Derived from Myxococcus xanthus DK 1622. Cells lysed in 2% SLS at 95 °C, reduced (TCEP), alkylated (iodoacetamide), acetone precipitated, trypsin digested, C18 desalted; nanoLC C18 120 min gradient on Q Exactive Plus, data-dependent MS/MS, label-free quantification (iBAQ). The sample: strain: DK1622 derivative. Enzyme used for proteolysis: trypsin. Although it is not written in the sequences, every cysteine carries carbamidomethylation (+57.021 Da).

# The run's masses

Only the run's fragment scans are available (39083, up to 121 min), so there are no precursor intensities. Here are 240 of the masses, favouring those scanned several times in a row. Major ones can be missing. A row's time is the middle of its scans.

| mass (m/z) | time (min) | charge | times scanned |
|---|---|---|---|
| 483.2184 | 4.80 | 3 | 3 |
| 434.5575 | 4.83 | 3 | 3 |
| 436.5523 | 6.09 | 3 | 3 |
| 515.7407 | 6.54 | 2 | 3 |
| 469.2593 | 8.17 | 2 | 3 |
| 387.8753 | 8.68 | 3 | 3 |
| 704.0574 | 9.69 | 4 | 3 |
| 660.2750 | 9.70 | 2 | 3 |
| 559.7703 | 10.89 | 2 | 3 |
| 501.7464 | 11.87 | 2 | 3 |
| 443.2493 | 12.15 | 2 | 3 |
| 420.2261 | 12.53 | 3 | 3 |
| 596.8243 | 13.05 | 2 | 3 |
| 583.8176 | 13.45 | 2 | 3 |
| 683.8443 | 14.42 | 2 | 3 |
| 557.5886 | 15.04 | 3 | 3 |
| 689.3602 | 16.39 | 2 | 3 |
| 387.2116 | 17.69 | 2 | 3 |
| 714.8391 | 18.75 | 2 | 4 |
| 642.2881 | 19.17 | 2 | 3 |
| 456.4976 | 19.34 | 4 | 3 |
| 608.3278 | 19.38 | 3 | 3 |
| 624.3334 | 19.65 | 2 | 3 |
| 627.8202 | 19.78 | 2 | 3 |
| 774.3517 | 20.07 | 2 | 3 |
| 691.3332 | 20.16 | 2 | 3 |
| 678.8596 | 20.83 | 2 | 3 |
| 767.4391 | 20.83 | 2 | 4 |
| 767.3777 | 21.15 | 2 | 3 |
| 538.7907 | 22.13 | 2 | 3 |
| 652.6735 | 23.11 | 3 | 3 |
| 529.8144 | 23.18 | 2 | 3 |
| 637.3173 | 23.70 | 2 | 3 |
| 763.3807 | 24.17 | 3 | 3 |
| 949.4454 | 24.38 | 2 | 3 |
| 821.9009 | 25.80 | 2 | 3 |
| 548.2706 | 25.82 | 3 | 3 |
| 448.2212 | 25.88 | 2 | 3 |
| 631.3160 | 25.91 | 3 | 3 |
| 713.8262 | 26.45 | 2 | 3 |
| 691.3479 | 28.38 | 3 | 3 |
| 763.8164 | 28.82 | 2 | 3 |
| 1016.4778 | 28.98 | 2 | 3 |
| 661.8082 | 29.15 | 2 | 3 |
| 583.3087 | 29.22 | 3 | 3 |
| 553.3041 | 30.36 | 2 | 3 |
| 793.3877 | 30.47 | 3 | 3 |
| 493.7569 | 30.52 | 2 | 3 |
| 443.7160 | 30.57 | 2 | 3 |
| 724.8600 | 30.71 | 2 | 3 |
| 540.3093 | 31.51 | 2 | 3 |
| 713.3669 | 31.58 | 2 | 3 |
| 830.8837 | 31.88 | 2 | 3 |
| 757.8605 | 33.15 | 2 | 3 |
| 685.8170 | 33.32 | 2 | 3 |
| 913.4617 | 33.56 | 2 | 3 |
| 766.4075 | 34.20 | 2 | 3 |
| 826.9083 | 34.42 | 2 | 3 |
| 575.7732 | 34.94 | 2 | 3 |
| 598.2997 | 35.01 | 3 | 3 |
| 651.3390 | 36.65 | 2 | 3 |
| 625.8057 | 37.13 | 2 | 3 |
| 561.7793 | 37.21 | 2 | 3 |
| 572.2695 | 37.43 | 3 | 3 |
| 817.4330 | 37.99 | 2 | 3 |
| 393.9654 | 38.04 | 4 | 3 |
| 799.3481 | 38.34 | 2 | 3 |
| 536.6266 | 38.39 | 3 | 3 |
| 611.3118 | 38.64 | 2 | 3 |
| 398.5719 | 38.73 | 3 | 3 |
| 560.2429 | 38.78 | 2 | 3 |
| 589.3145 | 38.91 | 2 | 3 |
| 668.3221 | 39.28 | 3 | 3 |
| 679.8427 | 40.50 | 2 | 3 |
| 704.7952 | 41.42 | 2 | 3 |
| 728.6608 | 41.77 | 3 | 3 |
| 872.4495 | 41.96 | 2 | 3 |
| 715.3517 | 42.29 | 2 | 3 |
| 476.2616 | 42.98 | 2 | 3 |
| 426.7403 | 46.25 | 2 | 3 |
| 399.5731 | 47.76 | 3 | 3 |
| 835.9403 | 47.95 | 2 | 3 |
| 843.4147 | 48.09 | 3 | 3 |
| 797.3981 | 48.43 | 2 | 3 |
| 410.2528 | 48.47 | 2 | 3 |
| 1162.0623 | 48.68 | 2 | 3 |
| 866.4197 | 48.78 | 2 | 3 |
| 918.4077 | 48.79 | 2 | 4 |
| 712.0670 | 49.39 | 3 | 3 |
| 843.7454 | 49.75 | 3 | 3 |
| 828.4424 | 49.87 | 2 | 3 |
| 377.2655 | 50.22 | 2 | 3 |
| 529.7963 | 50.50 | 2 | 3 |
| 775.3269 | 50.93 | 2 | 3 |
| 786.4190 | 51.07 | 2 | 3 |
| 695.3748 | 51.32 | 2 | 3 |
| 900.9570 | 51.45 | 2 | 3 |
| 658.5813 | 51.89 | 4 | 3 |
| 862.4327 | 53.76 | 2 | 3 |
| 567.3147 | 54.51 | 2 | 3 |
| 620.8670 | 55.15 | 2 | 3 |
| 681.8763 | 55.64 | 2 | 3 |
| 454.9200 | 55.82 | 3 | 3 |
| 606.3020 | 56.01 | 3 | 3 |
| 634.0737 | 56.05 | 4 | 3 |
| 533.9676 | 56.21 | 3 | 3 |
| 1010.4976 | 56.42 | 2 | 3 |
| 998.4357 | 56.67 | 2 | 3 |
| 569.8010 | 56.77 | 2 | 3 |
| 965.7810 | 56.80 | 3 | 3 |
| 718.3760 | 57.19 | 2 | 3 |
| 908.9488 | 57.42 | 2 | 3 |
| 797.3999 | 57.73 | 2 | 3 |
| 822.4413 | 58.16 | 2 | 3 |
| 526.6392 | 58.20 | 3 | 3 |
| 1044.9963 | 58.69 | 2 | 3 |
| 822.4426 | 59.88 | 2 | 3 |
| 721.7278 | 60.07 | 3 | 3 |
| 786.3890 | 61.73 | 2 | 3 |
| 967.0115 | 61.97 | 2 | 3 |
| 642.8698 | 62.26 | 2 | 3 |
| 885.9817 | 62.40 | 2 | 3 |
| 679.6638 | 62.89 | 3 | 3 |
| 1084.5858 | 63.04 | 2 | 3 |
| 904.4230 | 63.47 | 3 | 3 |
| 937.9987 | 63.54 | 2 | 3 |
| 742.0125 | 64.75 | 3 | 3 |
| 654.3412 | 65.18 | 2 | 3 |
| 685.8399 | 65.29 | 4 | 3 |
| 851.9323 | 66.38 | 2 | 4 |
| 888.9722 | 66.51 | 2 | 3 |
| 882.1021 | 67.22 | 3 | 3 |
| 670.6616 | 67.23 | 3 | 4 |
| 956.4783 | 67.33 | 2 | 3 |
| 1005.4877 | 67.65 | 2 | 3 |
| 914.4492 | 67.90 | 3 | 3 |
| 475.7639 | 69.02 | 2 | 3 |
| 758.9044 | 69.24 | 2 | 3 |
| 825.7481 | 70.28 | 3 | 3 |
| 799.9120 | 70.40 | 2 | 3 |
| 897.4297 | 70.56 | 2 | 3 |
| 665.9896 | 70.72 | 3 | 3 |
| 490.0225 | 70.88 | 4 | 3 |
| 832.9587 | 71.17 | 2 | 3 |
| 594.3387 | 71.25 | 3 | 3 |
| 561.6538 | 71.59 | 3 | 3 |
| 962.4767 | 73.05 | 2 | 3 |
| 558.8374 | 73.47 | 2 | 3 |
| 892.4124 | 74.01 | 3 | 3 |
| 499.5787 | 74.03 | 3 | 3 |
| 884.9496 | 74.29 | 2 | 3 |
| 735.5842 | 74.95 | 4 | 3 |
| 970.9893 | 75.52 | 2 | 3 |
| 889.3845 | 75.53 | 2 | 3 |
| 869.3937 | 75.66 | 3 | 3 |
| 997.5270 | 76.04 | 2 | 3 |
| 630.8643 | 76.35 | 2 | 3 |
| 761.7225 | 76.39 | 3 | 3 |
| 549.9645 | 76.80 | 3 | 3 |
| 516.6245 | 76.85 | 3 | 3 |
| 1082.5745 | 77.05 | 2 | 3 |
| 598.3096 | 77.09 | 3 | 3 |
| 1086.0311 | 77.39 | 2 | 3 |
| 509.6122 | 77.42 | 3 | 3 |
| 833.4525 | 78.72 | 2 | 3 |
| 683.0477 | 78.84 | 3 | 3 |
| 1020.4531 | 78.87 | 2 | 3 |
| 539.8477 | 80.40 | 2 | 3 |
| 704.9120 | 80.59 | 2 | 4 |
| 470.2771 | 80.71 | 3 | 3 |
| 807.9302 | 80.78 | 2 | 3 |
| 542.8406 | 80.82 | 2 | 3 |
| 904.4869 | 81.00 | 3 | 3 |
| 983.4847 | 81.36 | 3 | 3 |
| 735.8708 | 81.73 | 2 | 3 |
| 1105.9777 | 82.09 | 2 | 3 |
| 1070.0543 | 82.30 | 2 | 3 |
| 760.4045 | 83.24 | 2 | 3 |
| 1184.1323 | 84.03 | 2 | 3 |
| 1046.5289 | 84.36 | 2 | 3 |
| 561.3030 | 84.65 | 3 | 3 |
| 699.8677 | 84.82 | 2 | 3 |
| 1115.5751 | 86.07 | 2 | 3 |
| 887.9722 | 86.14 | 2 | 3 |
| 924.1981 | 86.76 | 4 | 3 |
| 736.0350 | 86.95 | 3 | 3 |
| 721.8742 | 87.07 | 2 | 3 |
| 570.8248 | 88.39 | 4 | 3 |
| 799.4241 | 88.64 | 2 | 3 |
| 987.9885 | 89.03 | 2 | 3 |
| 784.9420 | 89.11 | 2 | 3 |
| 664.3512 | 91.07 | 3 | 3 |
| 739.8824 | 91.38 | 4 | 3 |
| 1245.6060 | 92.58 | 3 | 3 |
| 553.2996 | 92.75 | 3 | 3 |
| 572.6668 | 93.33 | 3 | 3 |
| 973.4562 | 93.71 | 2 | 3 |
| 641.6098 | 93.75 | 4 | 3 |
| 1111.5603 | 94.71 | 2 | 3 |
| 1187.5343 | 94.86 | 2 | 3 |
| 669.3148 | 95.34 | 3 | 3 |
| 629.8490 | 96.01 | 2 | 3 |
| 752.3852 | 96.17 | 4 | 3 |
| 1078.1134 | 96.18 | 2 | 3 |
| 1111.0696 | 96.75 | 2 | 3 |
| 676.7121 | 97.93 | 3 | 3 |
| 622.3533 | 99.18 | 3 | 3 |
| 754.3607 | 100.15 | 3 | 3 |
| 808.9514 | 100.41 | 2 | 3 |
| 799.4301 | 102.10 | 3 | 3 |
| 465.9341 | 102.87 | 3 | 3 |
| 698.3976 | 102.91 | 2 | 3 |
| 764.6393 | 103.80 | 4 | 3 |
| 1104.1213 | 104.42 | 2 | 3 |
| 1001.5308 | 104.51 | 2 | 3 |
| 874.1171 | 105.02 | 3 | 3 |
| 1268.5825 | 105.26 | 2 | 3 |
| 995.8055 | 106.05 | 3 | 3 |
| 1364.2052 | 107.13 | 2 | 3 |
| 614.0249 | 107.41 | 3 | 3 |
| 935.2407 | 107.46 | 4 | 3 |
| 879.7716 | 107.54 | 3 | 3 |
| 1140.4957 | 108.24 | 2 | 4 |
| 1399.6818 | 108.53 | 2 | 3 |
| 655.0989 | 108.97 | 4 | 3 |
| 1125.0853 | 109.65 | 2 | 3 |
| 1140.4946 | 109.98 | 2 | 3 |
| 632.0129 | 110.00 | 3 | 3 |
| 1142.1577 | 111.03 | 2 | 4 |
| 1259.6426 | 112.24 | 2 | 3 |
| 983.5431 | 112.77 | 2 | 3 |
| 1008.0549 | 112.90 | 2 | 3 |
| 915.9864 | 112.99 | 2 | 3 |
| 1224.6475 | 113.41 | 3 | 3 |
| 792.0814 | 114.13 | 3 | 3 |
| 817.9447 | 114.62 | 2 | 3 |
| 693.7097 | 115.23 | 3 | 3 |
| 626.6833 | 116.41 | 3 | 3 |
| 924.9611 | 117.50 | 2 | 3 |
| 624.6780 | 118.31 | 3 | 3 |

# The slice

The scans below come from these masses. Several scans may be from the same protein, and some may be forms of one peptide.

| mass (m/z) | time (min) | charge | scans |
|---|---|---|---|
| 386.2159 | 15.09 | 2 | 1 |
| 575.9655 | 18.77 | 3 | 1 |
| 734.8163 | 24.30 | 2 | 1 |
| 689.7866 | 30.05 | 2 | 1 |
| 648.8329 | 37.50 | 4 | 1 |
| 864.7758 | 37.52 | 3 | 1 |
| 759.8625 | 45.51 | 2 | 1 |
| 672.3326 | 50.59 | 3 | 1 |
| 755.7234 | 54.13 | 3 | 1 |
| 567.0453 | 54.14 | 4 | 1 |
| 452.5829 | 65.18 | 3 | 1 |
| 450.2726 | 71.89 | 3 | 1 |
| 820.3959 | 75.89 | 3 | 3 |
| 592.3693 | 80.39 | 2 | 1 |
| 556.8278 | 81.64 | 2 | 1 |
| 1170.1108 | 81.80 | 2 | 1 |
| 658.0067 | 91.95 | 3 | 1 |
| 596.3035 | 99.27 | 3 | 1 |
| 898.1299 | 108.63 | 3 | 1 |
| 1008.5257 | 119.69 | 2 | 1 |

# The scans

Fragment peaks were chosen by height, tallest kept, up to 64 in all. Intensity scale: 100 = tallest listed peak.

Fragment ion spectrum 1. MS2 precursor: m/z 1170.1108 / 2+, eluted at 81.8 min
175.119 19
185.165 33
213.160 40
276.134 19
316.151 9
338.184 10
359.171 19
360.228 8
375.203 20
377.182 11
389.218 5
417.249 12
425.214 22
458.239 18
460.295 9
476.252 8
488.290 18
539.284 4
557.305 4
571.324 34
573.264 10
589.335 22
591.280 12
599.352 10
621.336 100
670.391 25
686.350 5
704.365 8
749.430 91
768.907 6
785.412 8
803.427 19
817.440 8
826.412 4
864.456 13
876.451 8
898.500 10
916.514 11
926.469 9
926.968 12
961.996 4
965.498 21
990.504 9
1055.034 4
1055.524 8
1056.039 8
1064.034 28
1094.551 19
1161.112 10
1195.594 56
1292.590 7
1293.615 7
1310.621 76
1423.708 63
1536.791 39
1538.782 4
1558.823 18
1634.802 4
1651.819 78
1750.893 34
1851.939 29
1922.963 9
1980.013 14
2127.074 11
Ranking:
  VIFGATVDLLDTETDKPVSYR	99%
Fragment ions:
621.34  y5
749.43  y6
1651.82  y14
1310.62  y11
1423.71  y12
1195.59  y10
213.16  b2
1536.79  y13
571.32  b6-H2O
1750.89  y15
185.17  a2
1851.94  y16
1064.03  y19 2+
670.39  b7-H2O
425.21  y3
589.34  b6
965.50  y8
175.12  y1
803.43  b8
1094.55  y9
276.13  int. FGA
488.29  b5
864.46  y7
926.97  y16 2+ isotope
417.25  b4
916.51  b9
2127.07  y19
377.18  int. FGAT
338.18  y2
1161.11  precursor-H2O 2+
898.50  b9-H2O
990.50  y18 2+
1922.96  y17
316.15  int. TVD
926.47  y16 2+
460.30  a5
1055.52  y19-NH3 2+
360.23  b3
785.41  b8-H2O
389.22  int. IFGA
826.41  y14 2+
962.00  y17 2+
1055.03  y19-H2O 2+
1634.80  y14-NH3

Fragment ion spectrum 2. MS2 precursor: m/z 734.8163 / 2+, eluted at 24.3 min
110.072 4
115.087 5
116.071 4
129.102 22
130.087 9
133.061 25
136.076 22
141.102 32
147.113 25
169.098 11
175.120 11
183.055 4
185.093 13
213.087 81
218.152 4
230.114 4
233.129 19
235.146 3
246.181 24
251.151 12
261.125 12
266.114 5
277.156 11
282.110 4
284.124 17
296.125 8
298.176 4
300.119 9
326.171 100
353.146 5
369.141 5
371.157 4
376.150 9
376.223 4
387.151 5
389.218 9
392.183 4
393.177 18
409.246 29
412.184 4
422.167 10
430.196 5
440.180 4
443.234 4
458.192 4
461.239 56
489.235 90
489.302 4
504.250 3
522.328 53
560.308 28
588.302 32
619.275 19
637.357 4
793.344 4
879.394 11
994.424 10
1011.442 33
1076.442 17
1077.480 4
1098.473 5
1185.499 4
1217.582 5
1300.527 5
Ranking:
  APDSSPYKDDPYN	99%
Fragment ions:
1011.44  y8
141.10  a2
133.06  y1
136.08  Imm-Y
619.28  int. PYKDD
393.18  y3
1076.44  b10
284.12  b3
169.10  b2
994.42  y8-NH3
300.12  int. PDS
376.15  y3-NH3
389.22  int. PYK
296.13  y2
430.20  a5
353.15  b4-H2O
1300.53  y11
266.11  b3-H2O
387.15  int. PDSS
1098.47  y9
440.18  b5-H2O
371.16  b4
458.19  b5
282.11  int. PDS-H2O
1185.50  y10
504.25  int. PYKD

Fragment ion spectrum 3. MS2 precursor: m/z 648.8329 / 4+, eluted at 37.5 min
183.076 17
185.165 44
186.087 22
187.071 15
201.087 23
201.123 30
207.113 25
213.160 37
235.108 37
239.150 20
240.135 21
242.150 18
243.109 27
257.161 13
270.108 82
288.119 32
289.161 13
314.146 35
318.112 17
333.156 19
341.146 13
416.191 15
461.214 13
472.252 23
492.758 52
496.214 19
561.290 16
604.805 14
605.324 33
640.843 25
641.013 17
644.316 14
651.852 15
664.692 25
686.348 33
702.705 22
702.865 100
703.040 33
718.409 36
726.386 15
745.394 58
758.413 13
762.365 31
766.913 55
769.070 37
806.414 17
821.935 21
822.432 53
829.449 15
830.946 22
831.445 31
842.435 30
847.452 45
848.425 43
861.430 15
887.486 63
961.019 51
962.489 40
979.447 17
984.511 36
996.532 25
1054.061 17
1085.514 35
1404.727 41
Ranking:
  GTEAGANAFIQKPVSHHELTETVR	98%
Fragment ions:
702.87  y12 2+
270.11  b3-H2O
887.49  y15 2+
745.39  y20 3+
766.91  y13 2+
822.43  y14-NH3 2+
492.76  y8 2+
961.02  y16 2+
847.45  y7
1404.73  y12
769.07  y21 3+
984.51  y8
718.41  y6
314.15  int. AGAN
605.32  y5
703.04  y18 3+ isotope
288.12  b3
831.45  y14 2+ isotope
201.12  int. TV
243.11  int. GAN
664.69  y17 3+
996.53  y17 2+
201.09  int. EA
702.71  y18 3+
830.95  y14 2+
186.09  int. AN
821.94  y14-H2O 2+
333.16  int. NAF
242.15  int. IQ
641.01  y16 3+
183.08  int. EA-H2O
561.29  y9 2+
829.45  y7-H2O
726.39  y19 3+
604.81  y10 2+
341.15  b4-H2O
257.16  y2-NH3

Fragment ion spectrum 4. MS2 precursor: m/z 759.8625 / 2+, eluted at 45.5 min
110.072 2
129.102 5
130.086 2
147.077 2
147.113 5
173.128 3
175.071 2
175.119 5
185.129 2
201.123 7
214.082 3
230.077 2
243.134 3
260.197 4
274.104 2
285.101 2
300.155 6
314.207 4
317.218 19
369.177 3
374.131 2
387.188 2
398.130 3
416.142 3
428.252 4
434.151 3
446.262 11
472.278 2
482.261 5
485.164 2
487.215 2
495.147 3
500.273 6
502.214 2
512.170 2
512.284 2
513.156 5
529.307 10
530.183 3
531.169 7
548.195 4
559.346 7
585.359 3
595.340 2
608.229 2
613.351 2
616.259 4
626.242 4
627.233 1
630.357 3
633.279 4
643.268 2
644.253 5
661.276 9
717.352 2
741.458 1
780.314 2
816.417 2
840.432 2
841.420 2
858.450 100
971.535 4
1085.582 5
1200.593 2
Ranking:
  SSGSDNIPMTPSGLR	99%
Fragment ions:
858.45  y8
529.31  y5
661.28  b7
531.17  b6-NH3
175.12  y1
1085.58  y10
644.25  b7-NH3
971.54  y9
548.20  b6
633.28  a7
630.36  y6
530.18  b6-H2O
214.08  b3-H2O
416.14  b5-H2O
434.15  b5
175.07  b2
643.27  b7-H2O
230.08  int. DN
841.42  y8-NH3
1200.59  y11
512.28  y5-NH3
840.43  y8-H2O
374.13  int. GSDN
147.08  a2

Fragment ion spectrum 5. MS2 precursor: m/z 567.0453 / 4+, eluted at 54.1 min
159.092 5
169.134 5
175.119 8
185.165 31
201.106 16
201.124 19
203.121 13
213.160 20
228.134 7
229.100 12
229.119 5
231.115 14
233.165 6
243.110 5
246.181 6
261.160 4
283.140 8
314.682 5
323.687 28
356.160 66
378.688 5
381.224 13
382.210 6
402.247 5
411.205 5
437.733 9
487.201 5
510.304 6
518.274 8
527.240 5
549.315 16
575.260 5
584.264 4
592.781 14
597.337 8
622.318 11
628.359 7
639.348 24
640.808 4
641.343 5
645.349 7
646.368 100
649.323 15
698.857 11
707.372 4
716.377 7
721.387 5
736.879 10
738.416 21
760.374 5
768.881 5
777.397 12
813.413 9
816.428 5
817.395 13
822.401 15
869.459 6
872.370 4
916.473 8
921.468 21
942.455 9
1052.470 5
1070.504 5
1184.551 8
Ranking:
  DLKPANVMVLNQETDHDVVK	99%
Fragment ions:
639.35  b6
738.42  b7
201.12  a2
649.32  y11 2+
592.78  y10 2+
777.40  b14 2+
622.32  b6-NH3
698.86  y12 2+
813.41  y7
942.46  y8
597.34  y5
283.14  int. PAN
1184.55  y10
246.18  y2
382.21  int. PANV
869.46  b8
229.12  b2
1070.50  y9
721.39  b7-NH3
527.24  y9-NH3 2+
584.26  y10-NH3 2+
640.81  y11-NH3 2+
Further peaks fit a co-eluting peptide: YPSEHGIVGDGWLNR [z=3] - y1 175.12, y3 402.25, y5 645.35, y6 760.37, y7 817.40

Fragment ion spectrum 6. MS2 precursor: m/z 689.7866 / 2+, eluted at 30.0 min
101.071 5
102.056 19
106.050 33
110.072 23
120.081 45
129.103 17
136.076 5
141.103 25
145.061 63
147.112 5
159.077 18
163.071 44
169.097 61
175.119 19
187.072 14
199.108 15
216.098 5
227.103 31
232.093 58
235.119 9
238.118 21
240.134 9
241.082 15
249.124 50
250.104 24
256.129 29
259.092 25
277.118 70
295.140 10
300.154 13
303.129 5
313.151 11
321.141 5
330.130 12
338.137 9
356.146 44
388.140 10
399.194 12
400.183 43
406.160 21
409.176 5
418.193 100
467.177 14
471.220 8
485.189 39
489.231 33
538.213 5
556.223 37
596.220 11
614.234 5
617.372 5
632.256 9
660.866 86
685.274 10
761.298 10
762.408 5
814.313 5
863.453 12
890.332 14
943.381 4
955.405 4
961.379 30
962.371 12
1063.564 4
Ranking:
  FEEPEEEAPASGS	99%
Fragment ions:
418.19  y5
277.12  b2
145.06  y2-H2O
169.10  int. AP
232.09  y3-H2O
249.12  a2
120.08  Imm-F
163.07  y2
356.15  int. EEP
400.18  y5-H2O
485.19  int. EEPE
556.22  int. PEEEA
489.23  y6
106.05  y1
227.10  int. EP
961.38  b8
256.13  int. PAS
259.09  int. EE
141.10  int. AP-CO
250.10  y3
406.16  b3
238.12  int. PAS-H2O
102.06  Imm-E
159.08  int. AS
199.11  int. EP-CO
241.08  int. EE-H2O
330.13  int. EEA
313.15  int. PASG
761.30  b6
240.13  int. APA
338.14  int. EEP-H2O
632.26  b5
471.22  y6-H2O
321.14  y4
216.10  int. ASG
303.13  y4-H2O
955.41  y10-H2O

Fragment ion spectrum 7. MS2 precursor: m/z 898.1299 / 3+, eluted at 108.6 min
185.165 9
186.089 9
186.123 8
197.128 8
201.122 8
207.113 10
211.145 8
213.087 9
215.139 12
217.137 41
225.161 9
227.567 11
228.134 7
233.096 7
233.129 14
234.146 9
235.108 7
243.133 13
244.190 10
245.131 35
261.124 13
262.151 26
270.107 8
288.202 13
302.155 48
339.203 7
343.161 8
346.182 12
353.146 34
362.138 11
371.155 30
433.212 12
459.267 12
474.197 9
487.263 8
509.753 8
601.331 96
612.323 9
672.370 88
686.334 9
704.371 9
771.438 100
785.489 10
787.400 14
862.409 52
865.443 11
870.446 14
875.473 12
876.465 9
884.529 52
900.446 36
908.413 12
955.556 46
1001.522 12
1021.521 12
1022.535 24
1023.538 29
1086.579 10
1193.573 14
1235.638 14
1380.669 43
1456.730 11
Ranking: no reliable match

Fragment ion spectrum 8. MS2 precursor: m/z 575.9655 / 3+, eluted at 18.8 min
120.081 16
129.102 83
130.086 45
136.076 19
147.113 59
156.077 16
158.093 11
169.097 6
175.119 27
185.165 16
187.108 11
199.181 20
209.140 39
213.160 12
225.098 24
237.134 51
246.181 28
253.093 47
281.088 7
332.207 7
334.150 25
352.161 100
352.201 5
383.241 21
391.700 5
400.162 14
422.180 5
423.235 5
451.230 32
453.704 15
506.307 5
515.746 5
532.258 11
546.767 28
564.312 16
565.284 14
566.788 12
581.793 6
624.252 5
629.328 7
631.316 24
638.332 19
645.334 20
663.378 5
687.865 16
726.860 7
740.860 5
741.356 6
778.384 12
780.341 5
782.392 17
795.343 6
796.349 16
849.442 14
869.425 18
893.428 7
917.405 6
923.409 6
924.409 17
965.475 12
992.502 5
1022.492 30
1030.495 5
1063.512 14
Ranking:
  VDHVLVGHSHFDHVK	99%
Fragment ions:
352.16  b3
129.10  y1-H2O
147.11  y1
237.13  int. HV
253.09  int. DH
130.09  y1-NH3
209.14  int. HV-CO
451.23  b4
246.18  y2
334.15  b3-H2O
225.10  int. HS
383.24  y3
645.33  y5
638.33  y11 2+
869.43  y7
782.39  y6
687.87  y12 2+
185.17  int. VL-CO
564.31  b5
120.08  Imm-F
1063.51  y9
400.16  int. HFD
213.16  int. VL
187.11  a2
532.26  y9 2+
629.33  y11-H2O 2+
741.36  b13 2+ isotope
581.79  y10 2+
423.24  a4
391.70  y6 2+
740.86  b13 2+
663.38  b6

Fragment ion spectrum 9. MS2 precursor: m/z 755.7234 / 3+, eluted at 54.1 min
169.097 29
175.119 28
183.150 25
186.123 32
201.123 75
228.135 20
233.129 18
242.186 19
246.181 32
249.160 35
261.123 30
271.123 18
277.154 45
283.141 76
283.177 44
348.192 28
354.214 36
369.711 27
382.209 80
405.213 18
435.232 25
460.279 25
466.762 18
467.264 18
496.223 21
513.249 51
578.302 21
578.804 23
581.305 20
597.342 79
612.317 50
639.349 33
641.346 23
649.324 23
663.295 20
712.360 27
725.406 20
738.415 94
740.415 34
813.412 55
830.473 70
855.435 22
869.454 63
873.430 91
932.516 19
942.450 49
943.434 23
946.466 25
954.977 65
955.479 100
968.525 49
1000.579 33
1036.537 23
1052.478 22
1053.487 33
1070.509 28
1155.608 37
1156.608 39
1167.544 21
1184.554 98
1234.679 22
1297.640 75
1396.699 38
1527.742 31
Same neutral mass as scan 5, at another charge and at about the same time. The peaks in common include scan 5's b8, y2, y5, y7, y8, y9, y10 and y11 2+.
Ranking:
  DLKPANVMVLNQETDHDVVK	99%
Fragment ions:
955.48  y17 2+ isotope
1184.55  y10
738.42  b7
382.21  int. PANV
597.34  y5
283.14  int. PAN
1297.64  y11
201.12  a2
954.98  y17 2+
869.45  b8
813.41  y7
513.25  int. PANVM
612.32  int. PANVMV
942.45  y8
968.53  b9
1396.70  y12
639.35  b6
1053.49  y9-NH3
246.18  y2
1527.74  y13
169.10  int. PA
1070.51  y9
369.71  b7 2+
712.36  y6
946.47  y17-NH3 2+
435.23  b8 2+
460.28  y4
649.32  y11 2+
1167.54  y10-NH3
228.14  int. LN
242.19  int. LK

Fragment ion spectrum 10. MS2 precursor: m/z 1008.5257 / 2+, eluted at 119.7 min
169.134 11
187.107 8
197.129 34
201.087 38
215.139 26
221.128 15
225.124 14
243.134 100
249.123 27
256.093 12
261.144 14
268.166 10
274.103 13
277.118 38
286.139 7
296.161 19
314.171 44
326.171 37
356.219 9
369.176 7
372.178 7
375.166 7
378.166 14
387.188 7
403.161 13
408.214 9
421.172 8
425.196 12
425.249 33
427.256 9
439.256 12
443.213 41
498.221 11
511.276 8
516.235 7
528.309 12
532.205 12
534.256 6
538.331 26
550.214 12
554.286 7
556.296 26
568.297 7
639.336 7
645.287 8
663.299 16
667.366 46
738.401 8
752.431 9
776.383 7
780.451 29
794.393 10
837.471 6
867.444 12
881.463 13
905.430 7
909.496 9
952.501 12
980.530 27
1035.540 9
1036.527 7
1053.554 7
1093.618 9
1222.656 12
Ranking:
  ELAELPVEVLELGDTFEL	99%
Fragment ions:
243.13  b2
667.37  int. PVEVLE
314.17  b3
443.21  b4
326.17  int. PVE
980.53  b9
215.14  a2
556.30  b5
296.16  b3-H2O
663.30  y6-H2O
378.17  int. TFE
225.12  b2-H2O
261.14  y2
274.10  int. GDT
881.46  b8
256.09  int. GDT-H2O
439.26  int. ELPV
1222.66  b11
794.39  y7
356.22  int. LEL
1093.62  b10
408.21  y3
427.26  int. LAEL
421.17  int. GDTF
776.38  y7-H2O
905.43  y8-H2O
387.19  int. LGDT
1036.53  y9
286.14  int. LGD

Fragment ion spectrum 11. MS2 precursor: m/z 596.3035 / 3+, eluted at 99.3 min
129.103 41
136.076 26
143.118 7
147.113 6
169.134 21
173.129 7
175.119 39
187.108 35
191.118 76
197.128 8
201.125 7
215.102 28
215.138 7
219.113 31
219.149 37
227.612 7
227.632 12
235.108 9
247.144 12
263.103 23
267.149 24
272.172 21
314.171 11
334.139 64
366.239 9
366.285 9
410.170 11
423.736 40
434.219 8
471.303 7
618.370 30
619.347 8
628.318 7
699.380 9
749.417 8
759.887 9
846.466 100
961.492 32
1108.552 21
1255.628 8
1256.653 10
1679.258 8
Ranking:
  AFDVVFFDPMFAKPR	99%
Fragment ions:
846.47  y7
191.12  a2
334.14  b3
423.74  y7 2+
175.12  y1
219.15  int. VF-CO
187.11  int. DV-CO
961.49  y8
219.11  b2
618.37  y5
215.10  int. DV
263.10  int. FD
1108.55  y9
272.17  y2
247.14  int. VF
314.17  int. DVV
410.17  int. FFD
235.11  int. FD-CO
1255.63  y10
749.42  y6
628.32  y10 2+
471.30  y4

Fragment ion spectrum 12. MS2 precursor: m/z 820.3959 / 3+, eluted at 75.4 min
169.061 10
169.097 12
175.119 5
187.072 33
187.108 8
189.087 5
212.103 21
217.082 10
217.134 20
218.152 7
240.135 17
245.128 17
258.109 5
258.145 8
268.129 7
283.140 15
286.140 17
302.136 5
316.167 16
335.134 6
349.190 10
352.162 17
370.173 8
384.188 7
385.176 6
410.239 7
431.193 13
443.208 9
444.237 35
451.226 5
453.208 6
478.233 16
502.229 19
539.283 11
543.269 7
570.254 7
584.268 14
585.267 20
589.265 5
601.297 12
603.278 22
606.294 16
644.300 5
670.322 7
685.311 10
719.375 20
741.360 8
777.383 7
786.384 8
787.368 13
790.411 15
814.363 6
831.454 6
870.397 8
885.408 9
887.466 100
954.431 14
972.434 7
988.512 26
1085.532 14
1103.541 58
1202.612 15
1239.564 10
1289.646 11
Ranking: no peptide assigned
Seems to contain ions of: EGVPFANATPNASVDTPALQEMAK [z=3] - b2 187.07, y2 218.15, b3 286.14, y3 349.19, y4 478.23, b6 601.30, y5 606.29, y6 719.38, y7 790.41, y8 887.47, y9 988.51, y10 1103.54, y11 1202.61, y12 1289.65

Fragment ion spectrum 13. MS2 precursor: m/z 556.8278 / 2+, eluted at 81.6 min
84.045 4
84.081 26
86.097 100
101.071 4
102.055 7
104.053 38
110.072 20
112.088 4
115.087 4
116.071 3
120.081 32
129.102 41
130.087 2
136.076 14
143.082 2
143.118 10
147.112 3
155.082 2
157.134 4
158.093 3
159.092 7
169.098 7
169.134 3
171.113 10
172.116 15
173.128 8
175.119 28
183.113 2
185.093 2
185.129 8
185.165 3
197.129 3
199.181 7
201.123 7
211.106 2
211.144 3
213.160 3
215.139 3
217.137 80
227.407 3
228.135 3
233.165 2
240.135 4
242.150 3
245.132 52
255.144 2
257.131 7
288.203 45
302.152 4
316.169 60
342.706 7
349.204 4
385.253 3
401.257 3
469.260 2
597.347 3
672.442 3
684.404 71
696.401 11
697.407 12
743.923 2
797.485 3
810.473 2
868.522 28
Ranking:
  MIAIPAIDLR	99%
Fragment ions:
86.10  Imm-L/I
217.14  a2
684.40  y6
316.17  b3
245.13  b2
288.20  y2
104.05  Imm-M
868.52  y8
175.12  y1
185.13  int. IA
169.10  int. PA
342.71  y6 2+
157.13  int. IA-CO
112.09  Imm-R-NH3
158.09  y1-NH3
797.49  y7
211.14  int. IP
597.35  b6

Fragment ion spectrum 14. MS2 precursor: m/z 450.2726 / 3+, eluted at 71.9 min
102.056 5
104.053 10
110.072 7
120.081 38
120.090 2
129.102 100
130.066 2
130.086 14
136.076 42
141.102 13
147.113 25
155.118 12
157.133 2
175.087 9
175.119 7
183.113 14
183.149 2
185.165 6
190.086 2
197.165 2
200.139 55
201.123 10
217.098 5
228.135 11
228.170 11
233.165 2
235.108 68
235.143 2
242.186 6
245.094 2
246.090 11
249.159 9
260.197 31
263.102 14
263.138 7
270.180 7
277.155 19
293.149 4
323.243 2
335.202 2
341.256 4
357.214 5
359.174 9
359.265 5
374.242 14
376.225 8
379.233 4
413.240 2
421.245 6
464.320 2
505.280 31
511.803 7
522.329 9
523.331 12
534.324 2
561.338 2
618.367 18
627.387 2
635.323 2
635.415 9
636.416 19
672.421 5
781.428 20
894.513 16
Ranking:
  NIVKIYLMNLK	99%
Fragment ions:
129.10  y1-H2O
200.14  a2
136.08  Imm-Y
260.20  y2
505.28  y4
147.11  y1
781.43  y6
618.37  y5
894.51  y7
130.09  y1-NH3
374.24  y3
228.14  b2
104.05  Imm-M
359.17  int. LMN
511.80  y8 2+
242.19  y2-H2O
357.21  y3-NH3
341.26  int. IVK
561.34  y9 2+

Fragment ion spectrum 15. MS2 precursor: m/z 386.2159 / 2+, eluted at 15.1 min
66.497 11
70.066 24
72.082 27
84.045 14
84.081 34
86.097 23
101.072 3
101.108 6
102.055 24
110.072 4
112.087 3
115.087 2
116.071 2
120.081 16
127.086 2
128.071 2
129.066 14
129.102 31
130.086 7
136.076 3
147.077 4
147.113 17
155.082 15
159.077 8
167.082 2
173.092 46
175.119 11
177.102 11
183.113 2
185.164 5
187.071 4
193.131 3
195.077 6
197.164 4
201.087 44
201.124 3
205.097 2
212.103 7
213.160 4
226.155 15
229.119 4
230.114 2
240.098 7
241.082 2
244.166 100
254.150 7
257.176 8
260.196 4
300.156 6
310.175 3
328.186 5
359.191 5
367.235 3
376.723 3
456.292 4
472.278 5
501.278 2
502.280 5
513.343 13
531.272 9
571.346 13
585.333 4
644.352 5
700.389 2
Ranking:
  AEVIDPK	99%
Fragment ions:
244.17  y2
173.09  a2
201.09  b2
84.08  Imm-K-NH3
129.10  y1-H2O
72.08  Imm-V
70.07  Imm-P
102.06  Imm-E
86.10  Imm-L/I
147.11  y1
226.16  y2-H2O
84.05  Imm-E-H2O
571.35  y5
130.09  y1-NH3
300.16  b3
101.11  Imm-K
472.28  y4
328.19  int. VID
359.19  y3
185.16  int. VI-CO
229.12  int. EV
213.16  int. VI
201.12  int. EV-CO
700.39  y6

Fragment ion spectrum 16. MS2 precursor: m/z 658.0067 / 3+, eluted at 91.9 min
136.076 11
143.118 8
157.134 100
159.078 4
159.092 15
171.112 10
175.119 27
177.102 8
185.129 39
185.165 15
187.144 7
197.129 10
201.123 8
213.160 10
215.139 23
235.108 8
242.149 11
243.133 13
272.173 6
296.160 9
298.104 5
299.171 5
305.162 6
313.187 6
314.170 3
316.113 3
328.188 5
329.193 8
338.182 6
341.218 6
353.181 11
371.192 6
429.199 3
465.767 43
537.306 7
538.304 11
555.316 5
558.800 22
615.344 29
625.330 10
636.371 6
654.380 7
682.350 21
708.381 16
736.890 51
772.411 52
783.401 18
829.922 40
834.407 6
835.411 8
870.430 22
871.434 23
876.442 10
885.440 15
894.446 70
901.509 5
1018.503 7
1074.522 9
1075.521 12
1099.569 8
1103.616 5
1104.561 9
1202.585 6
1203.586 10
Ranking:
  AIEDAGWLADIANRFPGR	99%
Fragment ions:
157.13  a2
894.45  y16 2+
772.41  y14 2+
736.89  y13 2+
465.77  y8 2+
829.92  y15 2+
185.13  b2
615.34  y11 2+
175.12  y1
558.80  y10 2+
708.38  y12 2+
885.44  y16-H2O 2+
159.09  Imm-W
296.16  b3-H2O
329.19  y3
1099.57  y10-NH3
298.10  int. EDA-H2O
299.17  int. IAN
429.20  b4
314.17  b3
316.11  int. EDA
Further peaks fit a co-eluting peptide: ELAGLAVIGAGFSTGSTVYR [z=3] - b2 243.13, y2 338.18, b4 371.19, b6 555.32, y5 625.33, b7 654.38, y6 682.35, y7 783.40, y8 870.43, y10 1074.52, y12 1202.59

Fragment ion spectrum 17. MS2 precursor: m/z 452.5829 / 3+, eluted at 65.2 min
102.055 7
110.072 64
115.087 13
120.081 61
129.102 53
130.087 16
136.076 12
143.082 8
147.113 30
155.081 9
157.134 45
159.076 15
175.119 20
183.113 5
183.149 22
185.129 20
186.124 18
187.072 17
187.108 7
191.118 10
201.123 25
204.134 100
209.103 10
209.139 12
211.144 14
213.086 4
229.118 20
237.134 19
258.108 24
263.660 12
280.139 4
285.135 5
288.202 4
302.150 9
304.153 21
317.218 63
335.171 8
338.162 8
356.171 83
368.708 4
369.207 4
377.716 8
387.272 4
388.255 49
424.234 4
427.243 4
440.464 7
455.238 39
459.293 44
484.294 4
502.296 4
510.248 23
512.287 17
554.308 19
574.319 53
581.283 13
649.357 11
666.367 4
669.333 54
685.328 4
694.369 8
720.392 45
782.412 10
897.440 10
Ranking:
  AFHVVDLDAALGK	99%
Fragment ions:
204.13  y2
356.17  b3
110.07  Imm-H
317.22  y3
120.08  Imm-F
669.33  b6
129.10  y1-H2O
574.32  y6
388.26  y4
157.13  int. AL-CO
459.29  y5
455.24  b4
147.11  y1
201.12  int. DL-CO
258.11  int. DAA
185.13  int. AL
229.12  int. DL
554.31  b5
237.13  int. HV
186.12  y2-H2O
187.07  int. DA
130.09  y1-NH3
159.08  int. DA-CO
115.09  int. AA-CO
209.14  int. HV-CO
782.41  b7
191.12  a2
897.44  b8
338.16  b3-H2O
143.08  int. AA
335.17  b6 2+
187.11  y2-NH3
285.14  int. FH
427.24  a4

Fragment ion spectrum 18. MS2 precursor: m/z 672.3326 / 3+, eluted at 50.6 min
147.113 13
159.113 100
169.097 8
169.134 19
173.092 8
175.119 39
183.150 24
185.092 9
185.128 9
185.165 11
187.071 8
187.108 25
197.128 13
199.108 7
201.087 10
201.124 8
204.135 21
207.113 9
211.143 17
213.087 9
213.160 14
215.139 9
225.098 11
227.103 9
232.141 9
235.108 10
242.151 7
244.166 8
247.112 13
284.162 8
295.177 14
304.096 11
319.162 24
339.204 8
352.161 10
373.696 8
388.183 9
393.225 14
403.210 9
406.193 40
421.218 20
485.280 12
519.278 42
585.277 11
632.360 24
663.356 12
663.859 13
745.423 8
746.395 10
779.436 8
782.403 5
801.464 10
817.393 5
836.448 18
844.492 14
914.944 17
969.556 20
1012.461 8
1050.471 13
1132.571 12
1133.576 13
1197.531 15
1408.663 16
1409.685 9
Ranking:
  SVPVSHPVESCGFIISN(+0.98)GK	99%
Fragment ions:
159.11  a2
519.28  y5
406.19  y4
187.11  b2
632.36  y6
319.16  y3
204.14  y2
421.22  int. PVSH
169.13  int. VP-CO
836.45  y8
914.94  y17 2+
1408.66  y13
393.23  b8-H2O 2+
147.11  y1
197.13  int. VP
225.10  int. SH
388.18  y4-H2O
779.44  y7
201.12  int. IS
169.10  b2-H2O
284.16  b3

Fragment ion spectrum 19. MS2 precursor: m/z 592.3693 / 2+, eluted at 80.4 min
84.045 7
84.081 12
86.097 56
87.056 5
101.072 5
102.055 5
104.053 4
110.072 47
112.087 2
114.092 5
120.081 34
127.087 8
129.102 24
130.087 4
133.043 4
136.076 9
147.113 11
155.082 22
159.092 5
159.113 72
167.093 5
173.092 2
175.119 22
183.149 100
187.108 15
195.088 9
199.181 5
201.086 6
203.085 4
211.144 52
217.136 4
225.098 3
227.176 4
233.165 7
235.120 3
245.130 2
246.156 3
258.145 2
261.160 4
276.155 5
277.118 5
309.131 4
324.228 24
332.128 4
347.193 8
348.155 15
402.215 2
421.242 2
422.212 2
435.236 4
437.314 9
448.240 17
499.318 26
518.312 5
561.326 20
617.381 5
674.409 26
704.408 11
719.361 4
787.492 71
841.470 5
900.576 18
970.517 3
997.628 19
Ranking:
  SVPILLLTAEK	99%
Fragment ions:
183.15  int. PI-CO
159.11  a2
787.49  y7
86.10  Imm-L/I
211.14  int. PI
499.32  y9 2+
674.41  y6
129.10  y1-H2O
324.23  int. PIL
155.08  int. TA-H2O
561.33  y5
997.63  y9
900.58  y8
448.24  y4
187.11  b2
84.08  Imm-K-NH3
147.11  y1
437.31  int. PILL
347.19  y3
84.05  Imm-E-H2O
201.09  int. AE
102.06  Imm-E
199.18  int. IL-CO
276.16  y2
227.18  int. IL
130.09  y1-NH3
258.15  y2-H2O
173.09  int. TA

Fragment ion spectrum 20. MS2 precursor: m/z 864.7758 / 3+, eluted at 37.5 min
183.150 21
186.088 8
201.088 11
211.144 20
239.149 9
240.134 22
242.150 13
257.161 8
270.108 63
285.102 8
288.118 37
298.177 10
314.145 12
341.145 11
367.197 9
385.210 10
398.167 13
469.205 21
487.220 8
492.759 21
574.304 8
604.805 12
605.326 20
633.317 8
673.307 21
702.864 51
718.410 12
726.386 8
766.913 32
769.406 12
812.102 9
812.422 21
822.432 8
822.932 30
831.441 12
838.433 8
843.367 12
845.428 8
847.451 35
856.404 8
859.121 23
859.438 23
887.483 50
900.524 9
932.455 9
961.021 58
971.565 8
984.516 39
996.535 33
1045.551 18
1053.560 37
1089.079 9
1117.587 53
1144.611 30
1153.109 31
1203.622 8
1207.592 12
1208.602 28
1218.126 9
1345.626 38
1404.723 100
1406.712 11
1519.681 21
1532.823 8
The same neutral mass as scan 3, in a different charge state and at about the same time. Shared peaks include scan 3's y8 2+, y10 2+, y12, y12 2+, y13 2+, y15 2+, y16 2+ and y17 2+.
Ranking:
  GTEAGANAFIQKPVSHHELTETVR	99%
Fragment ions:
1404.72  y12
270.11  b3-H2O
961.02  y16 2+
1117.59  y20 2+
702.86  y12 2+
887.48  y15 2+
984.52  y8
288.12  b3
1053.56  y18 2+
847.45  y7
996.54  y17 2+
766.91  y13 2+
1153.11  y21 2+
1208.60  y10
469.21  b6-H2O
492.76  y8 2+
605.33  y5
242.15  int. IQ
398.17  b5-H2O
718.41  y6
314.15  int. AGAN
604.81  y10 2+
201.09  int. EA
341.15  b4-H2O
932.46  b10
1089.08  y19 2+
1532.82  y13
257.16  y2-NH3
822.43  y14-NH3 2+
186.09  int. AN
487.22  b6

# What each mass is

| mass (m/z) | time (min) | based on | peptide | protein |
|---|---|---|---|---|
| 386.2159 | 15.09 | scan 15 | AEVIDPK | greA |
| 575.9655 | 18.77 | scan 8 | VDHVLVGHSHFDHVK | cAMP phosphodiesterases class-II (Q1D8V3) |
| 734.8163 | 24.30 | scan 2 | APDSSPYKDDPYN | non-specific serine/threonine protein kinase (Q1CZJ5) |
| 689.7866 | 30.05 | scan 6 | FEEPEEEAPASGS | greA |
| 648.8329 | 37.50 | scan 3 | GTEAGANAFIQKPVSHHELTETVR | Chemotaxis protein CheY (Q1CZK5) |
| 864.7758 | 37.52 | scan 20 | GTEAGANAFIQKPVSHHELTETVR | Chemotaxis protein CheY (Q1CZK5) |
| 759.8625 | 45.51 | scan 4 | SSGSDNIPMTPSGLR | greA |
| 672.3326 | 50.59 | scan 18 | SVPVSHPVESCGFIISN(+0.98)GK | cAMP phosphodiesterases class-II (Q1D8V3) |
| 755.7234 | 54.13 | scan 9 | DLKPANVMVLNQETDHDVVK | non-specific serine/threonine protein kinase (Q1CZJ5) |
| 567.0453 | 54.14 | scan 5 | DLKPANVMVLNQETDHDVVK | non-specific serine/threonine protein kinase (Q1CZJ5) |
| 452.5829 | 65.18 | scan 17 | AFHVVDLDAALGK | hisA |
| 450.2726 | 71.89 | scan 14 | NIVKIYLMNLK | Chemotaxis protein CheY (Q1CZK5) |
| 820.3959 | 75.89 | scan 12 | unknown | - |
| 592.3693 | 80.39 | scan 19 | SVPILLLTAEK | Chemotaxis protein CheY (Q1CZK5) |
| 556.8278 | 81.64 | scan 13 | MIAIPAIDLR | hisA |
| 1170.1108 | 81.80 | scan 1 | VIFGATVDLLDTETDKPVSYR | greA |
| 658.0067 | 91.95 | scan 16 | AIEDAGWLADIANRFPGR | hisA |
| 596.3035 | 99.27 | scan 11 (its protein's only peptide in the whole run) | AFDVVFFDPMFAKPR | Protein-L-isoD(D-D) O-methyltransferase (Q1D630) (rests on one peptide) |
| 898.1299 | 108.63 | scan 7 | unknown | - |
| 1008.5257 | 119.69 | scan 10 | ELAELPVEVLELGDTFEL | cAMP phosphodiesterases class-II (Q1D8V3) |

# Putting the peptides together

- Scans 1, 4, 6 and 15: 4 peptides of Transcription elongation factor GreA (greA, Q1D6X1). These scans cover residues 2-16, 76-82, 89-109 and 160-172 of its 172 residues.
- Scans 2, 5 and 9: 2 peptides of non-specific serine/threonine protein kinase (MXAN_6043, Q1CZJ5). These scans cover residues 154-173 and 533-545 of its 545 residues.
- Scans 3, 14, 19 and 20: 3 peptides of Chemotaxis protein CheY (MXAN_6033, Q1CZK5). These scans cover residues 19-29, 81-91 and 99-122 of its 128 residues.
- Scans 8, 10 and 18: 3 peptides of cAMP phosphodiesterases class-II (MXAN_2703, Q1D8V3). These scans cover residues 46-60, 133-151 and 234-251 of its 251 residues.
- Scans 13, 16 and 17: 3 peptides of 1-(5-phosphoribosyl)-5-[(5-phosphoribosylamino)methylideneamino] imidazole-4-carboxamide isomerase (hisA, Q1D4M2). These scans cover residues 1-10, 46-58 and 106-123 of its 238 residues.